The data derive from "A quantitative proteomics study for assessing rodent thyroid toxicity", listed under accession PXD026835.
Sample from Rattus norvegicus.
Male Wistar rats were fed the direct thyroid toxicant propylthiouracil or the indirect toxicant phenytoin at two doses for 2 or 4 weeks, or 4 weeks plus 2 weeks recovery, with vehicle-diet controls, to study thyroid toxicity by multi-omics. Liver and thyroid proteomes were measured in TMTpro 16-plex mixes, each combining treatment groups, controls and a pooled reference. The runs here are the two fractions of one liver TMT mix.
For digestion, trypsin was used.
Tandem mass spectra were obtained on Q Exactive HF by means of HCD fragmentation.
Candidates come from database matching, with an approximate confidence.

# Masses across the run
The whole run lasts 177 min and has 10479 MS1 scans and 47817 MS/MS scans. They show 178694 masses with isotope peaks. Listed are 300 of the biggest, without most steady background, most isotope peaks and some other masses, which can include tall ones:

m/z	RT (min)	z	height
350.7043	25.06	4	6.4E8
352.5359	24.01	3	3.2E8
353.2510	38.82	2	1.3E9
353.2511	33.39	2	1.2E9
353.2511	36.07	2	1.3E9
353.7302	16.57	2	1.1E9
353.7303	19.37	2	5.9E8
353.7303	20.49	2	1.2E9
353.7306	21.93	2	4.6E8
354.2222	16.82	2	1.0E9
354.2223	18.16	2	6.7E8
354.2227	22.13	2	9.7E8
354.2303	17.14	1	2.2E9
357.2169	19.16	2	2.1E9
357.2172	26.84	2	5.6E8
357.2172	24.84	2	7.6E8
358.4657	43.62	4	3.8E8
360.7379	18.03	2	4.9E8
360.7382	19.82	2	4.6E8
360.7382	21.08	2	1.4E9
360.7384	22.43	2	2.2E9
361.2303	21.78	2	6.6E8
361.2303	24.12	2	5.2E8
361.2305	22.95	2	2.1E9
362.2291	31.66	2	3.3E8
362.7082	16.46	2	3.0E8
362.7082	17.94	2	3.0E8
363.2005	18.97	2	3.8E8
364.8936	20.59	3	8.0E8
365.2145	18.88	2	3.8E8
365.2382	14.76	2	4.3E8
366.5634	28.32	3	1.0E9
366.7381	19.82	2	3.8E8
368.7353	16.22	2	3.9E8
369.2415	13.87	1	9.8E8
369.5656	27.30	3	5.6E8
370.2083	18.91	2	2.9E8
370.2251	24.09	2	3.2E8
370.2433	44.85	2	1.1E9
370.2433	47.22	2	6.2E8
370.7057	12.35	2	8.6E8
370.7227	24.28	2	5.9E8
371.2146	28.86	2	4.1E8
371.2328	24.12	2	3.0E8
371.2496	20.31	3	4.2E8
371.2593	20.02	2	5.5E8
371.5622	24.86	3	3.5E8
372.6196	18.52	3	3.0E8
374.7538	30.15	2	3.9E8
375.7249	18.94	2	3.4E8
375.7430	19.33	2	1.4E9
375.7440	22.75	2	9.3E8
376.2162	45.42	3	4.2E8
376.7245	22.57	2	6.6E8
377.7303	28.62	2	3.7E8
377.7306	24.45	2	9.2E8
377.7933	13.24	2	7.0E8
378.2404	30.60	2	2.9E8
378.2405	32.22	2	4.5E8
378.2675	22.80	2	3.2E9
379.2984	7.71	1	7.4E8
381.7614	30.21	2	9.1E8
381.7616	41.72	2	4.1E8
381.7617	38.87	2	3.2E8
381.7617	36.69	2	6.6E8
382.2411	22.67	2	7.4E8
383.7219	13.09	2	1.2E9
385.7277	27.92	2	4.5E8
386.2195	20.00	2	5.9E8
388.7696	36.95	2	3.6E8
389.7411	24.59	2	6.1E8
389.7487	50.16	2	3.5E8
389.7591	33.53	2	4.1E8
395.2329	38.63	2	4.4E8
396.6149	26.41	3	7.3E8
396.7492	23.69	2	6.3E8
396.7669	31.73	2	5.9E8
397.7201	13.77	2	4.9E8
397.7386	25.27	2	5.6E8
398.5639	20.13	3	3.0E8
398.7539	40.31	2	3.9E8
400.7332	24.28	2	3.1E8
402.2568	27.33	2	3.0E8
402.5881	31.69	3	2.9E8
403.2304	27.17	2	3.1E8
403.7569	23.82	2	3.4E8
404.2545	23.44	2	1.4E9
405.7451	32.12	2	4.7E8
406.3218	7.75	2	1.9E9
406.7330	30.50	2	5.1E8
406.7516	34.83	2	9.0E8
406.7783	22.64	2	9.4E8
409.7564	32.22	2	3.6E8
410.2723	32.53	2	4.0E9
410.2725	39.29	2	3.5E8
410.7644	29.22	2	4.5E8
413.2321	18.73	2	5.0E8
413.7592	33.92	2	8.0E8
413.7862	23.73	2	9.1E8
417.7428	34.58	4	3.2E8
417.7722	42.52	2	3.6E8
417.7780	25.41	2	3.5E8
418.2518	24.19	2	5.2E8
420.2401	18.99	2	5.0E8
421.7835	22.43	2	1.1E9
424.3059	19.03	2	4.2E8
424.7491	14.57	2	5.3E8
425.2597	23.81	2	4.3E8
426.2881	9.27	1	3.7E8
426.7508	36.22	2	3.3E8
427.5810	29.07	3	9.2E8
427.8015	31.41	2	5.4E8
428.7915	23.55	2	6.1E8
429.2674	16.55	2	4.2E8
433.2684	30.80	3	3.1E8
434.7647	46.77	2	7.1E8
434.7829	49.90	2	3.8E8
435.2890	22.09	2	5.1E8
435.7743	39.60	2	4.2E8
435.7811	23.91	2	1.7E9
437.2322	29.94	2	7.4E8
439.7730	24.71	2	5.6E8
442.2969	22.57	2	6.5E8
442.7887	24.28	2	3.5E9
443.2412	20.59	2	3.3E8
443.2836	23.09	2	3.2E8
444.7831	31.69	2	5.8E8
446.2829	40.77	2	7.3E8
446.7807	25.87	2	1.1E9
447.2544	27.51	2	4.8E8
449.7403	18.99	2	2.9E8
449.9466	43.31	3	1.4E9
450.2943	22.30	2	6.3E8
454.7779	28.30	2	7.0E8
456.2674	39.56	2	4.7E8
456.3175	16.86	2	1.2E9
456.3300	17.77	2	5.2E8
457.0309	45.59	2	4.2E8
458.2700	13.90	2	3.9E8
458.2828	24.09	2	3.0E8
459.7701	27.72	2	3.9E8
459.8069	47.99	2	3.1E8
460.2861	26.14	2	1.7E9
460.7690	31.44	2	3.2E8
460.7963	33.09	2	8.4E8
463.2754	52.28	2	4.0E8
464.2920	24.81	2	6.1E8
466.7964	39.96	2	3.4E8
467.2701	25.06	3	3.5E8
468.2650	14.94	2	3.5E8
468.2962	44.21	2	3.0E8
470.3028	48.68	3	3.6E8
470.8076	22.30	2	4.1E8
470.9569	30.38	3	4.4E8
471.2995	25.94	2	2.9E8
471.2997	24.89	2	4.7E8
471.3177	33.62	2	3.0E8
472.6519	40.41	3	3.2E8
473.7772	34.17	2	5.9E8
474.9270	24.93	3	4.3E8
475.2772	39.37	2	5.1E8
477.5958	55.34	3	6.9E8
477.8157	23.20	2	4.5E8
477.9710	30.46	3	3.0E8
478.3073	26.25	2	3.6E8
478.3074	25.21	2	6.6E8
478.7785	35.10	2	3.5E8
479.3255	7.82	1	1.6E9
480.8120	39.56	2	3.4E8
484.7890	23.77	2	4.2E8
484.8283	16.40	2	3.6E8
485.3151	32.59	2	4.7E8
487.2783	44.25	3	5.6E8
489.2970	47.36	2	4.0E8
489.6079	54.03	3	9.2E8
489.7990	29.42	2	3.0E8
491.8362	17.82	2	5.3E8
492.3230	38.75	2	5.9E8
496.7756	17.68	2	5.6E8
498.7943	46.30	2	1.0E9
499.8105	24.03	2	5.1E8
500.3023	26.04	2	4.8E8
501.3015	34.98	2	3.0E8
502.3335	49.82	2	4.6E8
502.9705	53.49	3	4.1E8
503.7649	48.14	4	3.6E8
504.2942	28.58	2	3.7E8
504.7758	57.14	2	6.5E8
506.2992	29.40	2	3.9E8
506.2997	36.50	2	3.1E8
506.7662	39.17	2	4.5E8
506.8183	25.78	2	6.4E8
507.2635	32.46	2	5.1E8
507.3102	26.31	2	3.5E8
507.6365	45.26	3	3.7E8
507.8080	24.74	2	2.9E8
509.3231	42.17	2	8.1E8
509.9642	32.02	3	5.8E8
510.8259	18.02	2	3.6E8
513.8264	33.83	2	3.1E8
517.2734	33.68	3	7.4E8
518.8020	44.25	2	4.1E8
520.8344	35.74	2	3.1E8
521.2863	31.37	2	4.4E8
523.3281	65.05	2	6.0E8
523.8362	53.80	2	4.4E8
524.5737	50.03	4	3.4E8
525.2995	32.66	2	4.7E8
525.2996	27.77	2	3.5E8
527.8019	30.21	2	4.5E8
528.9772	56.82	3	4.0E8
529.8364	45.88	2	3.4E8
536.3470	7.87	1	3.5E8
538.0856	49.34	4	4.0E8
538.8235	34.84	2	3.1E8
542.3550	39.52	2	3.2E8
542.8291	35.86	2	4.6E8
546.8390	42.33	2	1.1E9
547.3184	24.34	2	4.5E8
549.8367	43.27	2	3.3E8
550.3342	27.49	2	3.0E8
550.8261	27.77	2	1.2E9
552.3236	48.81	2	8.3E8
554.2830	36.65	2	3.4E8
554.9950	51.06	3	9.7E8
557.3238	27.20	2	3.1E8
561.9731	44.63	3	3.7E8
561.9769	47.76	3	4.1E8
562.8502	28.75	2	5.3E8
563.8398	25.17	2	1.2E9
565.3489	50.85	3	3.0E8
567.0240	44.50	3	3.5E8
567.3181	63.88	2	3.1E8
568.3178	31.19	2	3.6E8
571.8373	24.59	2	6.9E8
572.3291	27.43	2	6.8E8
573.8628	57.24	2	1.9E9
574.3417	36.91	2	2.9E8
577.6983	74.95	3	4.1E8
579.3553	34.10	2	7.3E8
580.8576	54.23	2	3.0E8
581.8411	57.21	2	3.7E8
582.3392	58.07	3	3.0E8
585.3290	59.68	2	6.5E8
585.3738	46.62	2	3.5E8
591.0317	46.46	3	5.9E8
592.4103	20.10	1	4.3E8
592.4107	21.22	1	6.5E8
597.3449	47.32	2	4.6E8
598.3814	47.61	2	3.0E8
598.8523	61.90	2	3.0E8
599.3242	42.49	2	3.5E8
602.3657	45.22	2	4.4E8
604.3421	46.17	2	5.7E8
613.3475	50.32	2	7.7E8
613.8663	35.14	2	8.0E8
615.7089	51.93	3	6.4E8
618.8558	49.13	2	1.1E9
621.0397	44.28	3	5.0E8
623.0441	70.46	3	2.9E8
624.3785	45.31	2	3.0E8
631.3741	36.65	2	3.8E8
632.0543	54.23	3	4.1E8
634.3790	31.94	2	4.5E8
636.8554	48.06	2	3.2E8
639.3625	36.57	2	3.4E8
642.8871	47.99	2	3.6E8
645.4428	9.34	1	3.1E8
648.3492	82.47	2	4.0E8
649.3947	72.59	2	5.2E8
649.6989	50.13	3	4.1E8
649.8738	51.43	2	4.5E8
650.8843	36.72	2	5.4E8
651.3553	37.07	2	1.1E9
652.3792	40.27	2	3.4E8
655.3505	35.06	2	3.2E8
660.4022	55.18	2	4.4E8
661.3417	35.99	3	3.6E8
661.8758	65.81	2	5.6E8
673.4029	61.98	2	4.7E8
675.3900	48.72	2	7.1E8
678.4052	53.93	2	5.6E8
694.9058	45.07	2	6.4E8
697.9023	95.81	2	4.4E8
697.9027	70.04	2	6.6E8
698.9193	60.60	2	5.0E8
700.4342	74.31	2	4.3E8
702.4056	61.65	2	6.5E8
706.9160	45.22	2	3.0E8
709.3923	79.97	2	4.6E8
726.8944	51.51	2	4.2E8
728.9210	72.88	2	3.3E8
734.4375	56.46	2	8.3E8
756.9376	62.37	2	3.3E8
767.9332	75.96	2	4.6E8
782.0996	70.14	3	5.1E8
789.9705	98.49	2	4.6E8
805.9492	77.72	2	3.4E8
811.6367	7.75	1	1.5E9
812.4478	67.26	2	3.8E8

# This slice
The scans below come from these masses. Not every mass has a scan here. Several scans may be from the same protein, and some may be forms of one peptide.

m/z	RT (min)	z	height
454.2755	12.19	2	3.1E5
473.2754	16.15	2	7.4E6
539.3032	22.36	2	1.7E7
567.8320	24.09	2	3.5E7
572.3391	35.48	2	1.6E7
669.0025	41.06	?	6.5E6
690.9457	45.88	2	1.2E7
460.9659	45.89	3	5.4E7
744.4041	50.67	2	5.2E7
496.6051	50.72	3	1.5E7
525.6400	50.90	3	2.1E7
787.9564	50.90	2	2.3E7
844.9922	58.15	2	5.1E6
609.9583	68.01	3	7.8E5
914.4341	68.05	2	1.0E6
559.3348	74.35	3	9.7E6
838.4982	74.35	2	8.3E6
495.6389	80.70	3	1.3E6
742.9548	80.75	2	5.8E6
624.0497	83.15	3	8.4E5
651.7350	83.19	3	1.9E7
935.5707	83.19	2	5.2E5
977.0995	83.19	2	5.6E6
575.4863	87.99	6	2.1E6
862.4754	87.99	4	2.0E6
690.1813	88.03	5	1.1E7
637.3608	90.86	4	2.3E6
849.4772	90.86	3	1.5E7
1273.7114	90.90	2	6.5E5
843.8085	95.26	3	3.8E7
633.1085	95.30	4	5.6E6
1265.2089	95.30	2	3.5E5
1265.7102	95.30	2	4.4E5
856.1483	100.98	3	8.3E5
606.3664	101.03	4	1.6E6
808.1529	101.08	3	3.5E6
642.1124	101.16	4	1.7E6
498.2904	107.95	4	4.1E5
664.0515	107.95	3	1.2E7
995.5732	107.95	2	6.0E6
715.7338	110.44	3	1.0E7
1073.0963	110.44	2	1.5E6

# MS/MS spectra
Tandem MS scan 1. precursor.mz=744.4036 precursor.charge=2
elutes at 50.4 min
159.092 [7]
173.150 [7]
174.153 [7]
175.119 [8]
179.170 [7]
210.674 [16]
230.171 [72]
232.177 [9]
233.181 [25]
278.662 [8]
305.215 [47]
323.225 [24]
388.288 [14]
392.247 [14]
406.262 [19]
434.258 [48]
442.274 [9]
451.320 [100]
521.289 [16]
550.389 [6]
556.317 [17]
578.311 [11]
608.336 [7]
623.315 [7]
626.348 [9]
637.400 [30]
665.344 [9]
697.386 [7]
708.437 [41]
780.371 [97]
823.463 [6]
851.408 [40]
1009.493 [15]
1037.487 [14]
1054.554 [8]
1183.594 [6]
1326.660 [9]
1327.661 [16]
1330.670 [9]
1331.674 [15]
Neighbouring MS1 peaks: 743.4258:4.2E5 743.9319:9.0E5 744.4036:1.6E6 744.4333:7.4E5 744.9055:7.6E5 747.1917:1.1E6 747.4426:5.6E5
Peaks accounted for: 451.32 is y1 | 780.37 is b5 | 434.26 is b1 | 305.22 is whole tag | 708.44 is y3 | 851.41 is b6 | 637.40 is y2 | 406.26 is a1 | 521.29 is b2 | 1009.49 is a7 | 1037.49 is b7 | 578.31 is b3 | 665.34 is b4 | 1054.55 is y7 | 159.09 is imm(W) | 823.46 is y4
Suggested sequence: [TMTpro]-ESGSDAWK[TMTpro], very strong

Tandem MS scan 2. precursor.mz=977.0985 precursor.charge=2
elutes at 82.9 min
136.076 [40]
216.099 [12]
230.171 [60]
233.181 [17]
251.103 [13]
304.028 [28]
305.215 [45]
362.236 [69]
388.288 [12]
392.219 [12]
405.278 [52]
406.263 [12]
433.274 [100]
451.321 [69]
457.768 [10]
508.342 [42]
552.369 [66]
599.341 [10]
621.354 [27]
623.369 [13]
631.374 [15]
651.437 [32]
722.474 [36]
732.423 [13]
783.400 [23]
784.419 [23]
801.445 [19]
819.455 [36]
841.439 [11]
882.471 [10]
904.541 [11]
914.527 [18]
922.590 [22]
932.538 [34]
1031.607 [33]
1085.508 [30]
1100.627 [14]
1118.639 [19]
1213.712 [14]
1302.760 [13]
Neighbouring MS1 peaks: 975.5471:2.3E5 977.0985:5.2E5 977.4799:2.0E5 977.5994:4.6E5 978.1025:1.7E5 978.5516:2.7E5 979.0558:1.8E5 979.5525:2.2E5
Peaks accounted for: 433.27 is b2 | 362.24 is b1 | 451.32 is y1 | 552.37 is y2 | 405.28 is a2 | 305.22 is whole tag | 722.47 is y4 | 819.46 is b6 | 932.54 is b7 | 1031.61 is b8 | 651.44 is y3 | 922.59 is y6 | 1118.64 is b9 | 801.45 is b6-18 | 914.53 is b7-18 | 631.37 is b4 | 1213.71 is b10-18 | 1100.63 is b9-18 | 732.42 is b5 | 1302.76 is b11 | 904.54 is a7 | 599.34 is int. PTTSLV
Suggested sequence: [TMTpro]-GAPTTSLVSIAVTK[TMTpro], very strong

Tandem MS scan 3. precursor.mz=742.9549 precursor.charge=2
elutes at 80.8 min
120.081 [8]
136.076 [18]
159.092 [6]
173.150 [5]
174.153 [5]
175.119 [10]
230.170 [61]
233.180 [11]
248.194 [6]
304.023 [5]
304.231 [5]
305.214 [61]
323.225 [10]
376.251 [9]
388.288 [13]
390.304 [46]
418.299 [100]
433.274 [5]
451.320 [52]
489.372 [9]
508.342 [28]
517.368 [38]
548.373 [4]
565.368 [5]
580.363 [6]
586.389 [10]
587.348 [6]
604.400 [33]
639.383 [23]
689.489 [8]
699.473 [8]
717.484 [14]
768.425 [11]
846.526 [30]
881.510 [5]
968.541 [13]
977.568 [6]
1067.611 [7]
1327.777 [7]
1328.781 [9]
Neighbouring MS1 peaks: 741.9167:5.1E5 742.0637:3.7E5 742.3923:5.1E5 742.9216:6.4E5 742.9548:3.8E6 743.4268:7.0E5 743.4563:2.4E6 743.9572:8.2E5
Peaks accounted for: 418.30 is b1 | 305.21 is whole tag | 451.32 is y1 | 390.30 is a1 | 517.37 is b2 | 604.40 is b3 | 846.53 is b5 | 508.34 is y2 | 639.38 is y3 | 717.48 is b4 | 968.54 is y6 | 768.43 is y4 | 586.39 is b3-18 | 489.37 is a2 | 689.49 is a4 | 699.47 is b4-18 | 1067.61 is y7 | 977.57 is b6 | 881.51 is y5
Suggested sequence: [TMTpro]-LVSLEMGK[TMTpro], very strong

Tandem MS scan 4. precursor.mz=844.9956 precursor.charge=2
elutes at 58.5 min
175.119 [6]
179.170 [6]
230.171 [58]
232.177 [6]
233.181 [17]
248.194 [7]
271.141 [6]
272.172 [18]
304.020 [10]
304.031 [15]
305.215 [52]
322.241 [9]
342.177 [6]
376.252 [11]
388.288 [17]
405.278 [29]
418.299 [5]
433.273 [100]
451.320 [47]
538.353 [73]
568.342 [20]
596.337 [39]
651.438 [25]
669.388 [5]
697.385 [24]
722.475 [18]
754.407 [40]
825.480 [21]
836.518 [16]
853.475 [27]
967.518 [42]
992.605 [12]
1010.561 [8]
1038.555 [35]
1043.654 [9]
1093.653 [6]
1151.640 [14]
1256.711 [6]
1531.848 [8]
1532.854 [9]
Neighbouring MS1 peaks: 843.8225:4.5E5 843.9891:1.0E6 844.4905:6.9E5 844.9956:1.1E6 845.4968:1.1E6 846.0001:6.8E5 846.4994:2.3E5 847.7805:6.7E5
Peaks accounted for: 433.27 is b1 | 538.35 is y2 | 305.22 is whole tag | 451.32 is y1 | 967.52 is b6 | 754.41 is b4 | 596.34 is b2 | 1038.56 is b7 | 405.28 is a1 | 853.48 is b5 | 651.44 is y3 | 697.39 is b3 | 825.48 is a5 | 568.34 is a2 | 722.48 is y4 | 836.52 is y5 | 1151.64 is b8 | 992.61 is y7 | 1010.56 is a7 | 1093.65 is y8 | 271.14 is int. GVN | 1256.71 is y9 | 342.18 is int. GVNA | 669.39 is a3
Suggested sequence: [TMTpro]-QYTGVNAISK[TMTpro], very strong

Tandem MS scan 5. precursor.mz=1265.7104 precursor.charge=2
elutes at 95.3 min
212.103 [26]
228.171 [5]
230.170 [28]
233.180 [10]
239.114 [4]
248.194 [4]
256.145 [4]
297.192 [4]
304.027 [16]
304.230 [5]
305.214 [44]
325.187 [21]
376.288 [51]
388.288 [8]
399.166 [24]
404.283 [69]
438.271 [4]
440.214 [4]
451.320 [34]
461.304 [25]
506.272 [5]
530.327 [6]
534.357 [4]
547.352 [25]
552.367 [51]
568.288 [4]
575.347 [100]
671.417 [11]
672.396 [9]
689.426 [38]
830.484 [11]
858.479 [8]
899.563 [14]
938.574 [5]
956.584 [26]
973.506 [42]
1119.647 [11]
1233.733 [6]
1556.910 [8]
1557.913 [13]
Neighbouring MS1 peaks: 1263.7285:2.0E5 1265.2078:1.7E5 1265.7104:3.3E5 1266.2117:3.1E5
Peaks accounted for: 575.35 is b3 | 404.28 is b1 | 376.29 is a1 | 552.37 is y2 | 305.21 is whole tag | 973.51 is b6 | 689.43 is y3 | 451.32 is y1 | 956.58 is y6 | 212.10 is int. NP | 461.30 is b2 | 547.35 is a3 | 399.17 is int. PWD | 325.19 is int. PNI | 899.56 is y5 | 1557.91 is y11+i | 671.42 is y3-18 | 830.48 is a5 | 1119.65 is y7 | 672.40 is b4 | 1556.91 is y11 | 858.48 is b5 | 938.57 is y6-18 | 438.27 is int. PNIL | 440.21 is int. DPNI | 239.11 is int. HT | 534.36 is y2-18
Suggested sequence: [TMTpro]-VGNPWDPNILYGPLHTK[TMTpro] at M+1, very strong

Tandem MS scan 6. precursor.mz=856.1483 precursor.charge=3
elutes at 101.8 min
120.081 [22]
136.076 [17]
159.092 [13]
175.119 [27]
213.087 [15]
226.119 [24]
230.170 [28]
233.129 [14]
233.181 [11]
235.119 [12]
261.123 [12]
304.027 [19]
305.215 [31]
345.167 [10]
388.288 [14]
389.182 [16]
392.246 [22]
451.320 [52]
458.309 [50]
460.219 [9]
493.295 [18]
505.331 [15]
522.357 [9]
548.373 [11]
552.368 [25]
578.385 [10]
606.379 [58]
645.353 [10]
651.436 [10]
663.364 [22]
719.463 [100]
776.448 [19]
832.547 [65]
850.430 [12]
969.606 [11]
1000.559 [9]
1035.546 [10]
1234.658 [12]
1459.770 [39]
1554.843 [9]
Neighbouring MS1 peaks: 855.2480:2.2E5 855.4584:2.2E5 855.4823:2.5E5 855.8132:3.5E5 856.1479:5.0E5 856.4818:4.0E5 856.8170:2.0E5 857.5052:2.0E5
Peaks accounted for: 719.46 is b4 | 832.55 is b5 | 606.38 is b3 | 458.31 is y4 | 1459.77 is y12 | 305.22 is whole tag | 175.12 is y1 | 226.12 is int. PQ | 392.25 is b1 | 493.30 is b2 | 136.08 is imm(Y) | 389.18 is int. PQY | 159.09 is imm(W) | 1234.66 is y10 | 235.12 is int. HP | 969.61 is b6 | 578.39 is a3 | 1000.56 is y8 | 460.22 is int. PQYA
Suggested sequence: [TMTpro]-STLLIHHPQYAWLQDLGLR at M+1, very strong

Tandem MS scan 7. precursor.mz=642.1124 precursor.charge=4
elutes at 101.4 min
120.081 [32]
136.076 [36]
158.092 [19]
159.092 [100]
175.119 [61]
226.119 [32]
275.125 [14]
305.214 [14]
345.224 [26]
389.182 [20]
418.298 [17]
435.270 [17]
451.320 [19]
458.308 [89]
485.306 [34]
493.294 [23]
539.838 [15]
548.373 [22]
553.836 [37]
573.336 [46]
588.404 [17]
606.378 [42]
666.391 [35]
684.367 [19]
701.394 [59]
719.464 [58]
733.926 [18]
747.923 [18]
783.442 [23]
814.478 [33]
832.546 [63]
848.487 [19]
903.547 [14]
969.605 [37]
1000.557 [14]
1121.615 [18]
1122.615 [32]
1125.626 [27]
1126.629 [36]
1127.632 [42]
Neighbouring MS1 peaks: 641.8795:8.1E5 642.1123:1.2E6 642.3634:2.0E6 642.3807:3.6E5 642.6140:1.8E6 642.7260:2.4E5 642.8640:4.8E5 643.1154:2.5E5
Peaks accounted for: 159.09 is imm(W) | 458.31 is y4 | 832.55 is b5 | 175.12 is y1 | 701.39 is y6 | 719.46 is b4 | 573.34 is y5 | 606.38 is b3 | 969.61 is b6 | 553.84 is b7^2 | 136.08 is imm(Y) | 666.39 is b9^2 | 485.31 is b6^2 | 814.48 is y7 | 226.12 is int. PQ | 345.22 is y3 | 783.44 is b11^2 | 493.29 is b2 | 389.18 is int. PQY | 684.37 is y6-17 | 158.09 is y1-17 | 747.92 is b10^2 | 1000.56 is y8 | 305.21 is whole tag | 275.13 is int. HH
Suggested sequence: [TMTpro]-STLLIHHPQYAWLQDLGLR, very strong

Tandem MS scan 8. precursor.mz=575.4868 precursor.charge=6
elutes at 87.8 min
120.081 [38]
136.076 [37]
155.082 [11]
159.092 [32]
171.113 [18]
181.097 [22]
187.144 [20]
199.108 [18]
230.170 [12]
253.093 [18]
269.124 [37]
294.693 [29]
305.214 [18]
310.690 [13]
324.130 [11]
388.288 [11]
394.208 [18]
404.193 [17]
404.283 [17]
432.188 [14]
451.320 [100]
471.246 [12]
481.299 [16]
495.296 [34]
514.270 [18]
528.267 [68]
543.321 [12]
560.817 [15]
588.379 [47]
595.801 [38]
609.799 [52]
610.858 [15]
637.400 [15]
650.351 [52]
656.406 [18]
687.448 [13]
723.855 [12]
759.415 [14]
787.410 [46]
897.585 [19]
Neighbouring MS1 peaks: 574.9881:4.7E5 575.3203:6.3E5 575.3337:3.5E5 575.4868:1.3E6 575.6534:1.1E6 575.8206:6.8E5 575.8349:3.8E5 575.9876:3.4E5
Peaks accounted for: 451.32 is y1 | 528.27 is b7^2 | 609.80 is b8^2 | 650.35 is b3 | 588.38 is y2 | 787.41 is b4 | 136.08 is imm(Y) | 269.12 is int. PGN | 294.69 is y2^2 | 181.10 is int. PT-18 | 897.59 is y5 | 394.21 is b4^2 | 199.11 is int. PT | 253.09 is int. DH | 305.21 is whole tag | 171.11 is int. GL | 404.28 is b1 | 610.86 is y8^2 | 432.19 is int. PGNY | 759.42 is a4 | 687.45 is y3 | 723.86 is b10^2 | 471.25 is b6^2 | 324.13 is int. HDA | 155.08 is int. PG
Suggested sequence: [TMTpro]-VMDHPGNYVEPTIVTGLVHDAPIVHK[TMTpro] at M+1, strong

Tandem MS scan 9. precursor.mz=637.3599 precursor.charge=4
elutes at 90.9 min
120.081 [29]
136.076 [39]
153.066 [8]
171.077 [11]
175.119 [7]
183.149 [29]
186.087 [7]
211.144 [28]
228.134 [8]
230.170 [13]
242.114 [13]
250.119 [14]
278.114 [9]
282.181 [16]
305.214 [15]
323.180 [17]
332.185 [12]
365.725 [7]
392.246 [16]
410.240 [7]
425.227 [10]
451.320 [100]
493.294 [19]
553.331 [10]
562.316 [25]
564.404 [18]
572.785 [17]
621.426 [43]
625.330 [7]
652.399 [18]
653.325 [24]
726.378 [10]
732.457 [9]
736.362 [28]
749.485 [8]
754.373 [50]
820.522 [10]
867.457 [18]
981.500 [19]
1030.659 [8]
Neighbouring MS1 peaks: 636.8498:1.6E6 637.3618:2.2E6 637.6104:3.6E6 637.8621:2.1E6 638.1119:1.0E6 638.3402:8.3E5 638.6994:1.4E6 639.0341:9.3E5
Peaks accounted for: 451.32 is y1 | 754.37 is b4 | 621.43 is y3 | 136.08 is imm(Y) | 183.15 is int. LP-28 | 736.36 is b4-18 | 211.14 is int. LP | 653.33 is b3 | 981.50 is b6 | 493.29 is b2 | 867.46 is b5 | 564.40 is y2 | 282.18 is int. ALP | 392.25 is b1 | 305.21 is whole tag | 250.12 is int. NY-28 | 820.52 is y5 | 726.38 is a4 | 732.46 is y4-17 | 278.11 is int. NY | 228.13 is int. IN | 749.49 is y4 | 1030.66 is y7 | 625.33 is a3 | 410.24 is int. PLAQ | 186.09 is int. QG
Suggested sequence: [TMTpro]-STC[Carbamidomethyl]TINYSTALPLAQGIK[TMTpro], very strong

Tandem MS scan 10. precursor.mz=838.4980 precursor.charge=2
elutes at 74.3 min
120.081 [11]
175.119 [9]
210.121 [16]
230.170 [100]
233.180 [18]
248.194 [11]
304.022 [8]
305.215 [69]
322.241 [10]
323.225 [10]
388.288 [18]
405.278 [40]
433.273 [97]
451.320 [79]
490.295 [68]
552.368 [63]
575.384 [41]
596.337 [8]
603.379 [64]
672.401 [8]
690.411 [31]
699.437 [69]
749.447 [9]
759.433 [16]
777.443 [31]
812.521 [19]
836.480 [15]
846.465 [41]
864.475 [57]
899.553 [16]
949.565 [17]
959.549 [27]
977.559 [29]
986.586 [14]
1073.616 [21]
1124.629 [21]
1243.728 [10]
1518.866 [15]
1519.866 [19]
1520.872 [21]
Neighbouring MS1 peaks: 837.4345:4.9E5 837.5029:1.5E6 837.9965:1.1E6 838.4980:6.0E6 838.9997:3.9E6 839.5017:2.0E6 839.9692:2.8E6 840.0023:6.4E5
Peaks accounted for: 433.27 is b1 | 451.32 is y1 | 699.44 is y3 | 305.22 is whole tag | 490.30 is b2 | 603.38 is b3 | 552.37 is y2 | 864.48 is b6 | 846.47 is b6-18 | 575.38 is a3 | 405.28 is a1 | 777.44 is b5 | 690.41 is b4 | 977.56 is b7 | 959.55 is b7-18 | 1124.63 is b8 | 1073.62 is y7 | 812.52 is y4 | 949.57 is a7 | 899.55 is y5 | 759.43 is b5-18 | 836.48 is a6 | 986.59 is y6 | 120.08 is imm(F) | 1243.73 is y9 | 749.45 is a5 | 672.40 is b4-18
Suggested sequence: [TMTpro]-QGLSSSIFTK[TMTpro], very strong

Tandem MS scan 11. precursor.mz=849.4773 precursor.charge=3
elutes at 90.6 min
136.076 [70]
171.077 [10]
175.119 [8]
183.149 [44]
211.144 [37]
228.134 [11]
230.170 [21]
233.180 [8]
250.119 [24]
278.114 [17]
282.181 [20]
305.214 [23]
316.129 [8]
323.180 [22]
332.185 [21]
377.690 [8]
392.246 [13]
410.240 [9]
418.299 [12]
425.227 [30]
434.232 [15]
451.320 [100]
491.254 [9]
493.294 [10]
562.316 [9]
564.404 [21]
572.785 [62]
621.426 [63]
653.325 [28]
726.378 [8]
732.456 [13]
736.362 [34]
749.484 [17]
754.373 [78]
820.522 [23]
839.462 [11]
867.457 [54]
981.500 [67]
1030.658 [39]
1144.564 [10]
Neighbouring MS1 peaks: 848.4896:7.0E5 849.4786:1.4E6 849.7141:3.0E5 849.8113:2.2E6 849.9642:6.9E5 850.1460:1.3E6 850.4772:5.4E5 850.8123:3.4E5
The same neutral mass as scan 9, at another charge and at about the same time. The peaks in common include that scan's b5, b6, y1, y2, y3, y4, y5 and y7.
Peaks accounted for: 451.32 is y1 | 754.37 is b4 | 136.08 is imm(Y) | 981.50 is b6 | 621.43 is y3 | 867.46 is b5 | 183.15 is int. LP-28 | 1030.66 is y7 | 211.14 is int. LP | 736.36 is b4-18 | 653.33 is b3 | 250.12 is int. NY-28 | 820.52 is y5 | 305.21 is whole tag | 564.40 is y2 | 282.18 is int. ALP | 749.48 is y4 | 278.11 is int. NY | 392.25 is b1 | 732.46 is y4-17 | 839.46 is a5 | 228.13 is int. IN | 493.29 is b2 | 1144.56 is b7 | 410.24 is int. PLAQ | 726.38 is a4
Suggested sequence: [TMTpro]-STC[Carbamidomethyl]TINYSTALPLAQGIK[TMTpro], very strong

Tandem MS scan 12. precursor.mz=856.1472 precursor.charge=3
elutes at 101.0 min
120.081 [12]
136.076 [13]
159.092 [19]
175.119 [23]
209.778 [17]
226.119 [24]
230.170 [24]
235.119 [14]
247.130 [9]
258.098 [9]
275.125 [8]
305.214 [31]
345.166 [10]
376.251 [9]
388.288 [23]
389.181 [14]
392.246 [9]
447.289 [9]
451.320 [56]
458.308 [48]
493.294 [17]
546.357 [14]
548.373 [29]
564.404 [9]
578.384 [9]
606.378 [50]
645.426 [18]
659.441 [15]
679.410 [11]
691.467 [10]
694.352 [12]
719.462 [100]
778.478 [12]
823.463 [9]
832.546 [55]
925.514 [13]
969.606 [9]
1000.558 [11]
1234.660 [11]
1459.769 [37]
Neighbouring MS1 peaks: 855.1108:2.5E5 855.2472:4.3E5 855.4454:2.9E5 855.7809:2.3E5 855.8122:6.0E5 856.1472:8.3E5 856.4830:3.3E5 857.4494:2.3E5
Peaks accounted for: 719.46 is b4 | 832.55 is b5 | 606.38 is b3 | 458.31 is y4 | 1459.77 is y12 | 305.21 is whole tag | 226.12 is int. PQ | 175.12 is y1 | 159.09 is imm(W) | 493.29 is b2 | 235.12 is int. HP | 389.18 is int. PQY | 136.08 is imm(Y) | 1234.66 is y10 | 1000.56 is y8 | 691.47 is a4 | 969.61 is b6 | 247.13 is int. HH-28 | 578.38 is a3 | 392.25 is b1 | 275.13 is int. HH
Suggested sequence: [TMTpro]-STLLIHHPQYAWLQDLGLR at M+1, very strong

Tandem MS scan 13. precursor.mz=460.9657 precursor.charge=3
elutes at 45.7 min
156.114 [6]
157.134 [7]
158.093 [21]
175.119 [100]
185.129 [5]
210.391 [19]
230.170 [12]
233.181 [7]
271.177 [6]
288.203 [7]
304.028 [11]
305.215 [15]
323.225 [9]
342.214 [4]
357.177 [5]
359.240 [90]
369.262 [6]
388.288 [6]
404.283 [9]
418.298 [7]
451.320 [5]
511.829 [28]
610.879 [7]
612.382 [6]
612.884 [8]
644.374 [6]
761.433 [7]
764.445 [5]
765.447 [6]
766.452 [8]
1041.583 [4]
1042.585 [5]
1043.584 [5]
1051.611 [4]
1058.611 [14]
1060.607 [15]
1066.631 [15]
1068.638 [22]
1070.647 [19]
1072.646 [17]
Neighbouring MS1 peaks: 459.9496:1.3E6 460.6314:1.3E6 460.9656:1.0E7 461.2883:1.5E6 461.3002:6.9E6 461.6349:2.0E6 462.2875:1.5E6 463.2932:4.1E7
Peaks accounted for: 175.12 is y1 | 359.24 is y3 | 511.83 is b4^2 | 158.09 is y1-17 | 305.22 is whole tag | 157.13 is int. AL-28 | 288.20 is y2 | 644.37 is y6 | 271.18 is y2-17 | 369.26 is b1^2 | 185.13 is int. AL | 357.18 is int. IGDA | 342.21 is y3-17
Suggested sequence: [TMTpro]-K[TMTpro]IGDALR, strong

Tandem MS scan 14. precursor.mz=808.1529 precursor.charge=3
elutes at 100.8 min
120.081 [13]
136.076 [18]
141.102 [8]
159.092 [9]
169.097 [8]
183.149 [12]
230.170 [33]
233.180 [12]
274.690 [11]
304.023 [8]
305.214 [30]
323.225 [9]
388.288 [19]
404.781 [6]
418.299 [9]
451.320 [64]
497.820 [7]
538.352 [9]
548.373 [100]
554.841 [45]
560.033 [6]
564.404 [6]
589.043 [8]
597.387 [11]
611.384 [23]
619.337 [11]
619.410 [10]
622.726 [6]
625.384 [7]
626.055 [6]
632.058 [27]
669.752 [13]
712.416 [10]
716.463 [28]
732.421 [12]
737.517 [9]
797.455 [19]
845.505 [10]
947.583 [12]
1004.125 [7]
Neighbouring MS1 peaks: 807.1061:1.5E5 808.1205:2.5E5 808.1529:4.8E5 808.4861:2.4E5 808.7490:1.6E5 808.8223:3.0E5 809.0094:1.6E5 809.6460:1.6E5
Peaks accounted for: 548.37 is y2 | 451.32 is y1 | 554.84 is b4^2 | 305.21 is whole tag | 716.46 is y4 | 611.38 is b5^2 | 797.46 is b8^2 | 274.69 is y2^2 | 619.41 is y3 | 159.09 is imm(W) | 737.52 is b1 | 141.10 is int. PA-28 | 169.10 is int. PA | 497.82 is b3^2 | 404.78 is b2^2
Suggested sequence: [TMTpro]-K[TMTpro]AWNIWADIPAPK[TMTpro], very strong

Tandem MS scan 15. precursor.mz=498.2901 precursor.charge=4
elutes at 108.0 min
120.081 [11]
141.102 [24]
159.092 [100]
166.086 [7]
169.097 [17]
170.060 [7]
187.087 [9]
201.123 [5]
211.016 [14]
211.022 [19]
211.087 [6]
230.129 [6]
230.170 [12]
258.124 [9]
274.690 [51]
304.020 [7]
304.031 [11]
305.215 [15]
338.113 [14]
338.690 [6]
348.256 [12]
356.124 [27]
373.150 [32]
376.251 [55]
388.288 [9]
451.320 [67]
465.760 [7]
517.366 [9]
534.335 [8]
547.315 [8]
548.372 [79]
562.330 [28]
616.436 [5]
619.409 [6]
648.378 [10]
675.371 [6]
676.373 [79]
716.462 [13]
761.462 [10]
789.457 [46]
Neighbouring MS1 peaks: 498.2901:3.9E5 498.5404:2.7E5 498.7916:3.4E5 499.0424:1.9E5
Against scan 14, this peptide measures about 432.31 Da lighter. Shared peaks include that scan's y1, y2, y2^2, y3 and y4.
Peaks accounted for: 159.09 is imm(W) | 548.37 is y2 | 676.37 is b3 | 451.32 is y1 | 376.25 is b1 | 274.69 is y2^2 | 789.46 is b4 | 373.15 is int. WAD | 562.33 is b2 | 141.10 is int. PA-28 | 169.10 is int. PA | 305.22 is whole tag | 716.46 is y4 | 348.26 is a1 | 761.46 is a4 | 648.38 is a3 | 258.12 is int. WA | 534.34 is a2 | 619.41 is y3 | 230.13 is int. WA-28
Suggested sequence: [TMTpro]-AWNIWADIPAPK[TMTpro], very strong

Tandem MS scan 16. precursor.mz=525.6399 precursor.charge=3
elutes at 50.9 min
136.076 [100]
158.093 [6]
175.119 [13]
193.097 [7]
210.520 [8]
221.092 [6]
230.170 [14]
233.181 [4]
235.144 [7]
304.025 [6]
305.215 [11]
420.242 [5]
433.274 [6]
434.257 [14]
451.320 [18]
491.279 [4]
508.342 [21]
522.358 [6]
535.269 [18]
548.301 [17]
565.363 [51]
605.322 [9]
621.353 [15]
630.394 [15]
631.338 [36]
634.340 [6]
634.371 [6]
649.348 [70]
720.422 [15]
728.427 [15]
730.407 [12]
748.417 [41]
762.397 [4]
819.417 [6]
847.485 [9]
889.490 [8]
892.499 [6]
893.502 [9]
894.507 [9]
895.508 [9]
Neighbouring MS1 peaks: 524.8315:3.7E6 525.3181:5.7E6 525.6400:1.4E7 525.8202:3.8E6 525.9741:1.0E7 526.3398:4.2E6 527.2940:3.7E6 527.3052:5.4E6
Peaks accounted for: 136.08 is imm(Y) | 649.35 is b4 | 565.36 is y3 | 748.42 is b5 | 631.34 is b4-18 | 508.34 is y2 | 451.32 is y1 | 548.30 is b3 | 720.42 is a5 | 621.35 is a4 | 728.43 is y4 | 434.26 is b1 | 730.41 is b5-18 | 305.22 is whole tag | 847.49 is b6 | 193.10 is int. YG-28 | 221.09 is int. YG | 491.28 is b2
Suggested sequence: [TMTpro]-EGGTVVYGGK[TMTpro], very strong

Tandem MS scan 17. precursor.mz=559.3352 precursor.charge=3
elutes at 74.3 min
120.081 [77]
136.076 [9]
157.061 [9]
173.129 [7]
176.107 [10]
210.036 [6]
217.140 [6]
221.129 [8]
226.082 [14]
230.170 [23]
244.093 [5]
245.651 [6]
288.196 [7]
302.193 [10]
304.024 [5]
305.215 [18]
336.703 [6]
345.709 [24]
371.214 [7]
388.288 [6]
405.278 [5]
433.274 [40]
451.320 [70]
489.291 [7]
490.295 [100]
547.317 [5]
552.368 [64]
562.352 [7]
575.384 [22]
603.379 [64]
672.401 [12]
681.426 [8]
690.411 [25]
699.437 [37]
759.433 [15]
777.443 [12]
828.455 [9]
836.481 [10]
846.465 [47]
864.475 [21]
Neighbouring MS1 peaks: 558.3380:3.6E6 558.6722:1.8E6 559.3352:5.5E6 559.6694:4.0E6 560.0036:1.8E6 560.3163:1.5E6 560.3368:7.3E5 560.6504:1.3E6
Same neutral mass as scan 10, at another charge and at about the same time. Shared peaks include that scan's b2, b3, b4, b5, b6, y1, y2 and y3.
Peaks accounted for: 490.30 is b2 | 120.08 is imm(F) | 451.32 is y1 | 603.38 is b3 | 552.37 is y2 | 846.47 is b6-18 | 433.27 is b1 | 699.44 is y3 | 690.41 is b4 | 575.38 is a3 | 864.48 is b6 | 305.22 is whole tag | 759.43 is b5-18 | 777.44 is b5 | 672.40 is b4-18 | 836.48 is a6 | 681.43 is y3-18 | 405.28 is a1
Suggested sequence: [TMTpro]-QGLSSSIFTK[TMTpro], very strong

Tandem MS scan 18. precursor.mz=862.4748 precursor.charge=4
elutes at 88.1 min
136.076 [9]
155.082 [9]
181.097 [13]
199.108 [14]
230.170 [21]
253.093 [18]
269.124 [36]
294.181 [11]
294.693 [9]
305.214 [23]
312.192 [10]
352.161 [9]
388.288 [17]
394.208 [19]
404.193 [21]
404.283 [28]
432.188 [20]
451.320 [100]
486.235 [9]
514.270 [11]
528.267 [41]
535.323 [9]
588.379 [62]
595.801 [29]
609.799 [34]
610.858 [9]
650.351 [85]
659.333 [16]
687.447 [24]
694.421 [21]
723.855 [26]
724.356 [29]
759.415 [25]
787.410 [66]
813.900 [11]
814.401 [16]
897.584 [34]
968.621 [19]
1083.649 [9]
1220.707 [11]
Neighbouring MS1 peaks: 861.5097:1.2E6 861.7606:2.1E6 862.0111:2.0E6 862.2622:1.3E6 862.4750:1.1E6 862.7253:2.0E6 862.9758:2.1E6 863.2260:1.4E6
Peaks accounted for: 451.32 is y1 | 650.35 is b3 | 787.41 is b4 | 588.38 is y2 | 528.27 is b7^2 | 269.12 is int. PGN | 609.80 is b8^2 | 897.58 is y5 | 724.36 is b10^2+i | 404.28 is b1 | 723.86 is b10^2 | 759.42 is a4 | 687.45 is y3 | 305.21 is whole tag | 432.19 is int. PGNY | 394.21 is b4^2 | 968.62 is y6 | 253.09 is int. DH | 659.33 is b9^2 | 814.40 is b12-18^2+i | 199.11 is int. PT | 181.10 is int. PT-18 | 294.18 is int. PTI-18 | 813.90 is b12-18^2 | 1220.71 is y8 | 312.19 is int. PTI | 1083.65 is y7 | 610.86 is y8^2 | 535.32 is b2 | 294.69 is y2^2 | 136.08 is imm(Y) | 352.16 is int. VHD | 155.08 is int. PG
Suggested sequence: [TMTpro]-VMDHPGNYVEPTIVTGLVHDAPIVHK[TMTpro], very strong

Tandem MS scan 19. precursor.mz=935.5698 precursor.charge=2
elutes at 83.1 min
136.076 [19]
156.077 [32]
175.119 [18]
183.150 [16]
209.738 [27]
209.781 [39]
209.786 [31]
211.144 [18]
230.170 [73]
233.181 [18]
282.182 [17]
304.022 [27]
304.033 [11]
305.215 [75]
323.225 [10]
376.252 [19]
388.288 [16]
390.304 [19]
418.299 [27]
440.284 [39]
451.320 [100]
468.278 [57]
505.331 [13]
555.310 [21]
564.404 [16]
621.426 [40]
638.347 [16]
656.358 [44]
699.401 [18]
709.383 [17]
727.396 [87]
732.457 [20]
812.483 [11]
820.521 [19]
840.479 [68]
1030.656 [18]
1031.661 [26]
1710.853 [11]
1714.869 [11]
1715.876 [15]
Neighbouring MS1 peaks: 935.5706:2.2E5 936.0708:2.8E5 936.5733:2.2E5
Against scan 11, this peptide measures about 676.29 Da lighter. The peaks in common include that scan's y1, y2, y3, y5 and y7. Shifted by that mass: scan 11's b7 to 468.28 (b1 here).
Peaks accounted for: 451.32 is y1 | 727.40 is b4 | 305.22 is whole tag | 840.48 is b5 | 468.28 is b1 | 656.36 is b3 | 621.43 is y3 | 440.28 is a1 | 555.31 is b2 | 732.46 is y4-17 | 136.08 is imm(Y) | 820.52 is y5 | 211.14 is int. LP | 699.40 is a4 | 1030.66 is y7 | 709.38 is b4-18 | 282.18 is int. ALP | 183.15 is int. LP-28 | 638.35 is b3-18 | 564.40 is y2 | 812.48 is a5
Suggested sequence: [TMTpro]-YSTALPLAQGIK[TMTpro], very strong

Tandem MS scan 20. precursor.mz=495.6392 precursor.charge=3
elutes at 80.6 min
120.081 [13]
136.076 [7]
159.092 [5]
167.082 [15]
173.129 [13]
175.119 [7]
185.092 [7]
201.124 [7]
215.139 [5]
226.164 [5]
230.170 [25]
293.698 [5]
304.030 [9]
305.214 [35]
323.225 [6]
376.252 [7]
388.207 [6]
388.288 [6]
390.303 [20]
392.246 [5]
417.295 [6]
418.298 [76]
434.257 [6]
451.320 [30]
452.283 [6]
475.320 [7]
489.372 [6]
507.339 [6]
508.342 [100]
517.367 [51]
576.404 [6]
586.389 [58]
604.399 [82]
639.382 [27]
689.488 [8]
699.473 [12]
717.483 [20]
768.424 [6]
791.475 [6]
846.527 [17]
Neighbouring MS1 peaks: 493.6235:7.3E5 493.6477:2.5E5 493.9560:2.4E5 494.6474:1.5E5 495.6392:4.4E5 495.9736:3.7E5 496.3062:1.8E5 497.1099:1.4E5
The same neutral mass as scan 3, in a different charge state and at about the same time. The peaks in common include that scan's b2, b3, b4, b5, y1, y2, y3 and y4.
Peaks accounted for: 508.34 is y2 | 604.40 is b3 | 418.30 is b1 | 586.39 is b3-18 | 517.37 is b2 | 305.21 is whole tag | 451.32 is y1 | 639.38 is y3 | 717.48 is b4 | 390.30 is a1 | 846.53 is b5 | 173.13 is int. SL-28 | 699.47 is b4-18 | 689.49 is a4 | 201.12 is int. SL | 489.37 is a2 | 576.40 is a3 | 768.42 is y4 | 226.16 is y1^2
Suggested sequence: [TMTpro]-LVSLEMGK[TMTpro], very strong

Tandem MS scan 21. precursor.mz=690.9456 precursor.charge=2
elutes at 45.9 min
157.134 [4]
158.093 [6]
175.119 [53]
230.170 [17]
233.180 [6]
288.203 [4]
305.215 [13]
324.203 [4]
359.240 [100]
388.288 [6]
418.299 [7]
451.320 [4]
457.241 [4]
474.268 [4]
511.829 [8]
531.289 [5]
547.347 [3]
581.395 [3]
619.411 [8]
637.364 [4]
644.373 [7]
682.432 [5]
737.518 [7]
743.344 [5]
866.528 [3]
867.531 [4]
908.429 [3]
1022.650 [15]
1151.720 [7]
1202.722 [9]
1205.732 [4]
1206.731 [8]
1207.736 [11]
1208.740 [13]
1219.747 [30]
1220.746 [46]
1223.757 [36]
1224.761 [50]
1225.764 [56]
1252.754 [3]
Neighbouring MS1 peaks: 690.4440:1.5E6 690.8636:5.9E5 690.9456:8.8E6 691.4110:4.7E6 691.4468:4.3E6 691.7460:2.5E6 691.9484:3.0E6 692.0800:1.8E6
The same neutral mass as scan 13, at another charge and at about the same time. Shared peaks include that scan's b4^2, y1, y2, y3 and y6.
Peaks accounted for: 359.24 is y3 | 175.12 is y1 | 1022.65 is b4 | 305.22 is whole tag | 511.83 is b4^2 | 737.52 is b1 | 644.37 is y6 | 158.09 is y1-17 | 531.29 is y5 | 682.43 is parent-17^2 | 288.20 is y2 | 457.24 is y4-17 | 474.27 is y4 | 547.35 is b5^2
Suggested sequence: [TMTpro]-K[TMTpro]IGDALR, very strong

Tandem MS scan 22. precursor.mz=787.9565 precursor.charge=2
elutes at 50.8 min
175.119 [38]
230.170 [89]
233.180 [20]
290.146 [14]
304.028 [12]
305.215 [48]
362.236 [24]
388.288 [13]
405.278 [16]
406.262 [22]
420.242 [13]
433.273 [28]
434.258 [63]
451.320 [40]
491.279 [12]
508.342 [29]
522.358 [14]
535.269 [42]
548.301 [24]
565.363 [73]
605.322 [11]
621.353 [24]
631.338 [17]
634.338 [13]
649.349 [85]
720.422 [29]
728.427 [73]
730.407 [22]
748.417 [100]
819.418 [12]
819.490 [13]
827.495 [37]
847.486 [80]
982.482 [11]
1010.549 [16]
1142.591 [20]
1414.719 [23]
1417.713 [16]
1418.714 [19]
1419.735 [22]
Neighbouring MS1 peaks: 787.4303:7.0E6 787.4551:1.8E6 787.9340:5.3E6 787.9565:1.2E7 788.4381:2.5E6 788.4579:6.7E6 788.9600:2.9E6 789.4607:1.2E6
The same neutral mass as scan 16, at another charge and at about the same time. Shared peaks include that scan's b3, b4, b5, b6, y1, y2, y3 and y4.
Peaks accounted for: 748.42 is b5 | 649.35 is b4 | 847.49 is b6 | 728.43 is y4 | 565.36 is y3 | 434.26 is b1 | 305.22 is whole tag | 451.32 is y1 | 827.50 is y5 | 508.34 is y2 | 720.42 is a5 | 621.35 is a4 | 548.30 is b3 | 406.26 is a1 | 730.41 is b5-18 | 631.34 is b4-18 | 1010.55 is b7 | 819.49 is a6 | 491.28 is b2
Suggested sequence: [TMTpro]-EGGTVVYGGK[TMTpro], very strong

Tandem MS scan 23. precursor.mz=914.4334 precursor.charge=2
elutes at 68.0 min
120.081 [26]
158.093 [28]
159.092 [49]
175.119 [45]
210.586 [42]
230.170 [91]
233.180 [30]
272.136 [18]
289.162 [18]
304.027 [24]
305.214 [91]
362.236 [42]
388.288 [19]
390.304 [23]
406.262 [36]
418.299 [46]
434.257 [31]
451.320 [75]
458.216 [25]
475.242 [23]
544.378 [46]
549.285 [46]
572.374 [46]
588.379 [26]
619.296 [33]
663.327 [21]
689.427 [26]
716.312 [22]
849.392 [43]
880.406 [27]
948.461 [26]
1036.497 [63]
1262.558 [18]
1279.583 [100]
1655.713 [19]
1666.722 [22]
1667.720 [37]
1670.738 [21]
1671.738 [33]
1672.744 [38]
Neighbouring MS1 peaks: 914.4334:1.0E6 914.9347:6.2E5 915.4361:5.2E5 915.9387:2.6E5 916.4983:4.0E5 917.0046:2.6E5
Peaks accounted for: 1279.58 is y12 | 305.21 is whole tag | 1036.50 is y10 | 159.09 is imm(W) | 549.29 is b2 | 175.12 is y1 | 849.39 is b5 | 406.26 is a1 | 619.30 is y6 | 434.26 is b1 | 158.09 is y1-17 | 880.41 is y8 | 948.46 is b6 | 120.08 is imm(F) | 458.22 is y4-17 | 475.24 is y4 | 716.31 is y7-17 | 663.33 is b3 | 289.16 is y3 | 272.14 is y3-17 | 1262.56 is y12-17
Suggested sequence: [TMTpro]-EDNEGVFNGSWGGR, very strong

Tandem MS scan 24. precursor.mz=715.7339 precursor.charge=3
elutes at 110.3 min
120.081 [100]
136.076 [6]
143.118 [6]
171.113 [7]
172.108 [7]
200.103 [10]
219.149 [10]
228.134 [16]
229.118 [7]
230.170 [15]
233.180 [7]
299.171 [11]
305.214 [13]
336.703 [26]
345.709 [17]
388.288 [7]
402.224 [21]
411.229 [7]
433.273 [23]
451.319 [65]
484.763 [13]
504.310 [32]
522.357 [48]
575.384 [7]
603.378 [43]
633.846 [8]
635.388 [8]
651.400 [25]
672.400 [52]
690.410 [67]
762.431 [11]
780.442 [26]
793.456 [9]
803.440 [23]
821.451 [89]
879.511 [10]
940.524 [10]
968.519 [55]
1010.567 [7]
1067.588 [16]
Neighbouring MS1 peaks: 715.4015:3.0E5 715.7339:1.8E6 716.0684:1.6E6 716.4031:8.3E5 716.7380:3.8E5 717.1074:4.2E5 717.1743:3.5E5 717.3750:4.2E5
Peaks accounted for: 120.08 is imm(F) | 821.45 is b5 | 690.41 is b4 | 451.32 is y1 | 968.52 is b6 | 672.40 is b4-18 | 522.36 is y2 | 603.38 is b3 | 504.31 is b2 | 780.44 is y4 | 651.40 is y3 | 433.27 is b1 | 803.44 is b5-18 | 1067.59 is b7 | 228.13 is int. VQ | 305.21 is whole tag | 299.17 is int. VQA | 762.43 is y4-18 | 879.51 is y5 | 200.10 is int. QA | 940.52 is a6 | 793.46 is a5 | 229.12 is int. VE | 171.11 is int. AV | 575.38 is a3 | 172.11 is int. QA-28 | 143.12 is int. AV-28
Suggested sequence: [TMTpro]-QAVSMFVQAVEEAK[TMTpro], very strong

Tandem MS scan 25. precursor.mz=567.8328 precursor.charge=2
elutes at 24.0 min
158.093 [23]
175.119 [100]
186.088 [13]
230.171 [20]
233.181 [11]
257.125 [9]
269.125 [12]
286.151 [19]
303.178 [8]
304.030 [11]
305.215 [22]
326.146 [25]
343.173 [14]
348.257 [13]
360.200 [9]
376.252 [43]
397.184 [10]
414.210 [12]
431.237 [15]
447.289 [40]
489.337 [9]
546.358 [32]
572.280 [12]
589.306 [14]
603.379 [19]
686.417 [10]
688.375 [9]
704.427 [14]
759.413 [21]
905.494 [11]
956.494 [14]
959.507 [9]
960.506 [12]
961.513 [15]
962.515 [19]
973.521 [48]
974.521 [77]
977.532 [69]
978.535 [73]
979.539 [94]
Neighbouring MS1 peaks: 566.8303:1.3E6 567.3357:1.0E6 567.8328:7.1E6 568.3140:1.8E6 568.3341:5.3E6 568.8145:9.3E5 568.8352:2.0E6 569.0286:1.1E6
Peaks accounted for: 175.12 is y1 | 376.25 is b1 | 447.29 is b2 | 546.36 is b3 | 158.09 is y1-17 | 305.22 is whole tag | 759.41 is y8 | 286.15 is y2-17 | 603.38 is b4 | 431.24 is y4 | 589.31 is y6 | 343.17 is y3-17 | 704.43 is b5 | 186.09 is int. GQ | 348.26 is a1 | 572.28 is y6-17 | 414.21 is y4-17 | 686.42 is b5-18 | 257.13 is int. AGQ | 688.38 is y7 | 360.20 is y3 | 303.18 is y2
Suggested sequence: [TMTpro]-AAVGTAGQR, very strong

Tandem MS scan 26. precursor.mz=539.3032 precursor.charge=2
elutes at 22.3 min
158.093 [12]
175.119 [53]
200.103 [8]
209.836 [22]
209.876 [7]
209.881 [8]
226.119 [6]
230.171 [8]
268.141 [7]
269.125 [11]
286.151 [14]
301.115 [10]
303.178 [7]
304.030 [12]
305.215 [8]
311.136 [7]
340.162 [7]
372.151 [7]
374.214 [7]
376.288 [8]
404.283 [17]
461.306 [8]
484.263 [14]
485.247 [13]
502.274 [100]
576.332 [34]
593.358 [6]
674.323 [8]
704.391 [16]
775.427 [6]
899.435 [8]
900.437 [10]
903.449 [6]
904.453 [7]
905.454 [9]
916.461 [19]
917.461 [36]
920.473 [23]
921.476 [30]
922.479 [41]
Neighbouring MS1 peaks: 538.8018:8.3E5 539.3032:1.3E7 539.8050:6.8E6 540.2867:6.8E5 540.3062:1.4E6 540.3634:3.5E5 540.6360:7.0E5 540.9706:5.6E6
Peaks accounted for: 502.27 is y4 | 175.12 is y1 | 576.33 is b3 | 404.28 is b1 | 704.39 is b4 | 286.15 is y2-17 | 484.26 is y4-18 | 485.25 is y4-17 | 158.09 is y1-17 | 301.12 is int. GDQ | 305.22 is whole tag | 461.31 is b2 | 200.10 is int. QA | 376.29 is a1 | 674.32 is y6 | 372.15 is int. GDQA | 374.21 is y3 | 303.18 is y2 | 775.43 is b5
Suggested sequence: [TMTpro]-VGDQAQR, very strong

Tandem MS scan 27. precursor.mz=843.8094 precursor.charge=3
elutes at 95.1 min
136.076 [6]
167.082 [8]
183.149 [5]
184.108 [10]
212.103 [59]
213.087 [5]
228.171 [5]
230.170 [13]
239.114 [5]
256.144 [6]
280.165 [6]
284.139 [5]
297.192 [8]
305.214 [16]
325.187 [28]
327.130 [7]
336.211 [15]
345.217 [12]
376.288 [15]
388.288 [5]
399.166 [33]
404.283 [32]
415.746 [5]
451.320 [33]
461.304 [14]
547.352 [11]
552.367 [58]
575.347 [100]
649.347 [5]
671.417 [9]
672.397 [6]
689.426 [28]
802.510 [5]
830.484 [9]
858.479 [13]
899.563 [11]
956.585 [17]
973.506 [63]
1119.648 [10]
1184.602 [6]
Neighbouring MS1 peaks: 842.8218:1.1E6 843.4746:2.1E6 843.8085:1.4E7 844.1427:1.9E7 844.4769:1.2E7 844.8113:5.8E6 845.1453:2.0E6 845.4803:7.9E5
Peaks accounted for: 575.35 is b3 | 973.51 is b6 | 212.10 is int. NP | 552.37 is y2 | 451.32 is y1 | 399.17 is int. PWD | 404.28 is b1 | 689.43 is y3 | 325.19 is int. PNI | 956.59 is y6 | 305.21 is whole tag | 336.21 is y3-18^2 | 376.29 is a1 | 461.30 is b2 | 858.48 is b5 | 345.22 is y3^2 | 547.35 is a3 | 899.56 is y5 | 184.11 is int. NP-28 | 1119.65 is y7 | 671.42 is y3-18 | 830.48 is a5 | 327.13 is int. DPN | 256.14 is int. PW-28 | 1184.60 is b8 | 672.40 is b4 | 136.08 is imm(Y) | 239.11 is int. HT | 284.14 is int. PW | 213.09 is int. DP | 802.51 is y4
Suggested sequence: [TMTpro]-VGNPWDPNILYGPLHTK[TMTpro], very strong

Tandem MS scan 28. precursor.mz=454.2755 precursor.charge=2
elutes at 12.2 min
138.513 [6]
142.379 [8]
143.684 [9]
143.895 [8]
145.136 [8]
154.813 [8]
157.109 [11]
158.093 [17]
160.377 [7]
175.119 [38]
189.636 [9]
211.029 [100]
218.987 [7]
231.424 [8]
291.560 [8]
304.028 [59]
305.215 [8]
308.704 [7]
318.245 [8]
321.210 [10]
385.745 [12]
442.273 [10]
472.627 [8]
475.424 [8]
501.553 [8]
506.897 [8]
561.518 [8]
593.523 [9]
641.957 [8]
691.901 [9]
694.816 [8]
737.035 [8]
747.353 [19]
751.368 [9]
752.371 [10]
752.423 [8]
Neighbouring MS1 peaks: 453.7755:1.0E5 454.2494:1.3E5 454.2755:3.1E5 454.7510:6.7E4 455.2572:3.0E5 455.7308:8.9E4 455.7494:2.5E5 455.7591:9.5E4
Peaks accounted for: no assignments
Suggested sequence: unknown

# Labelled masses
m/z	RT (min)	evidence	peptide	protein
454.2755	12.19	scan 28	unassigned	-
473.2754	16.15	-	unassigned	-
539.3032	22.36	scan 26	[TMTpro]-VGDQAQR	Actr3
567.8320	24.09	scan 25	[TMTpro]-AAVGTAGQR	Aldh7a1
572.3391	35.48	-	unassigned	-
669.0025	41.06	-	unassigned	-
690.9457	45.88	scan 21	[TMTpro]-K[TMTpro]IGDALR	Aldh7a1 (or a close relative)
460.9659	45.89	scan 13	[TMTpro]-K[TMTpro]IGDALR	Aldh7a1 (or a close relative)
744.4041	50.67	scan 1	[TMTpro]-ESGSDAWK[TMTpro]	Aldh7a1
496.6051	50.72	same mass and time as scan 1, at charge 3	[TMTpro]-ESGSDAWK[TMTpro]	Aldh7a1
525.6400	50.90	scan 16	[TMTpro]-EGGTVVYGGK[TMTpro]	Aldh7a1
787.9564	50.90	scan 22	[TMTpro]-EGGTVVYGGK[TMTpro]	Aldh7a1
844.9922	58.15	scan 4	[TMTpro]-QYTGVNAISK[TMTpro]	Actr3
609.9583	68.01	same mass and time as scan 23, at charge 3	[TMTpro]-EDNEGVFNGSWGGR	Aldh7a1
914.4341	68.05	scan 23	[TMTpro]-EDNEGVFNGSWGGR	Aldh7a1
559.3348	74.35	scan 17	[TMTpro]-QGLSSSIFTK[TMTpro]	Aldh7a1
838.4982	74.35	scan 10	[TMTpro]-QGLSSSIFTK[TMTpro]	Aldh7a1
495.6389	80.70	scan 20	[TMTpro]-LVSLEMGK[TMTpro]	Aldh7a1
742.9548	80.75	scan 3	[TMTpro]-LVSLEMGK[TMTpro]	Aldh7a1
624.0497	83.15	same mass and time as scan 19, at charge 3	[TMTpro]-YSTALPLAQGIK[TMTpro]	Aldh7a1
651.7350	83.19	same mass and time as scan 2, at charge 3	[TMTpro]-GAPTTSLVSIAVTK[TMTpro]	Aldh7a1
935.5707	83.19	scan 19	[TMTpro]-YSTALPLAQGIK[TMTpro]	Aldh7a1
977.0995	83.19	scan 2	[TMTpro]-GAPTTSLVSIAVTK[TMTpro]	Aldh7a1
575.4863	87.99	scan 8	[TMTpro]-VMDHPGNYVEPTIVTGLVHDAPIVHK[TMTpro] at M+1	Aldh7a1
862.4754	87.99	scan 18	[TMTpro]-VMDHPGNYVEPTIVTGLVHDAPIVHK[TMTpro]	Aldh7a1
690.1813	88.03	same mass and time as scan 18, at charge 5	[TMTpro]-VMDHPGNYVEPTIVTGLVHDAPIVHK[TMTpro]	Aldh7a1
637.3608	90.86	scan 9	[TMTpro]-STC[Carbamidomethyl]TINYSTALPLAQGIK[TMTpro]	Aldh7a1
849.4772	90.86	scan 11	[TMTpro]-STC[Carbamidomethyl]TINYSTALPLAQGIK[TMTpro]	Aldh7a1
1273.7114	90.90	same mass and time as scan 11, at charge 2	[TMTpro]-STC[Carbamidomethyl]TINYSTALPLAQGIK[TMTpro]	Aldh7a1
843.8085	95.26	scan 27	[TMTpro]-VGNPWDPNILYGPLHTK[TMTpro]	Aldh7a1
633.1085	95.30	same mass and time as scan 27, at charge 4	[TMTpro]-VGNPWDPNILYGPLHTK[TMTpro]	Aldh7a1
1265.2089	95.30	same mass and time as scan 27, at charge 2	[TMTpro]-VGNPWDPNILYGPLHTK[TMTpro]	Aldh7a1
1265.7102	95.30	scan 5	[TMTpro]-VGNPWDPNILYGPLHTK[TMTpro] at M+1	Aldh7a1
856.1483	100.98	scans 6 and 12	[TMTpro]-STLLIHHPQYAWLQDLGLR at M+1	Aldh7a1
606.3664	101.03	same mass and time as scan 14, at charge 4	[TMTpro]-K[TMTpro]AWNIWADIPAPK[TMTpro]	Aldh7a1
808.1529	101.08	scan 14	[TMTpro]-K[TMTpro]AWNIWADIPAPK[TMTpro]	Aldh7a1
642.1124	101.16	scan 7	[TMTpro]-STLLIHHPQYAWLQDLGLR	Aldh7a1
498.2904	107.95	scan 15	[TMTpro]-AWNIWADIPAPK[TMTpro]	Aldh7a1
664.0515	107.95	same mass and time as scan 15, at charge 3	[TMTpro]-AWNIWADIPAPK[TMTpro]	Aldh7a1
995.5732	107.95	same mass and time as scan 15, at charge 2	[TMTpro]-AWNIWADIPAPK[TMTpro]	Aldh7a1
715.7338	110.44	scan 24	[TMTpro]-QAVSMFVQAVEEAK[TMTpro]	Aldh7a1
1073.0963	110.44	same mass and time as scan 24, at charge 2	[TMTpro]-QAVSMFVQAVEEAK[TMTpro]	Aldh7a1

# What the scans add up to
- Scans 1, 2, 3, 5, 6, 7, 8, 9, 10, 11, 12, 13, 14, 15, 16, 17, 18, 19, 20, 21, 22, 23, 24, 25 and 27: 16 peptides of Alpha-aminoadipic semialdehyde dehydrogenase (Aldh7a1, Q64057). These scans cover residues 30-62, 97-109, 116-122, 131-138, 219-232, 321-329, 359-389, 391-426, 453-462, 507-514 and 520-537 of its 539 residues. 1 of the peptides could also come from a close relative.
- Scans 4 and 26: 2 peptides of Actin-related protein 3 (Actr3, Q4V7C7). These scans cover residues 43-49 and 255-264 of its 418 residues.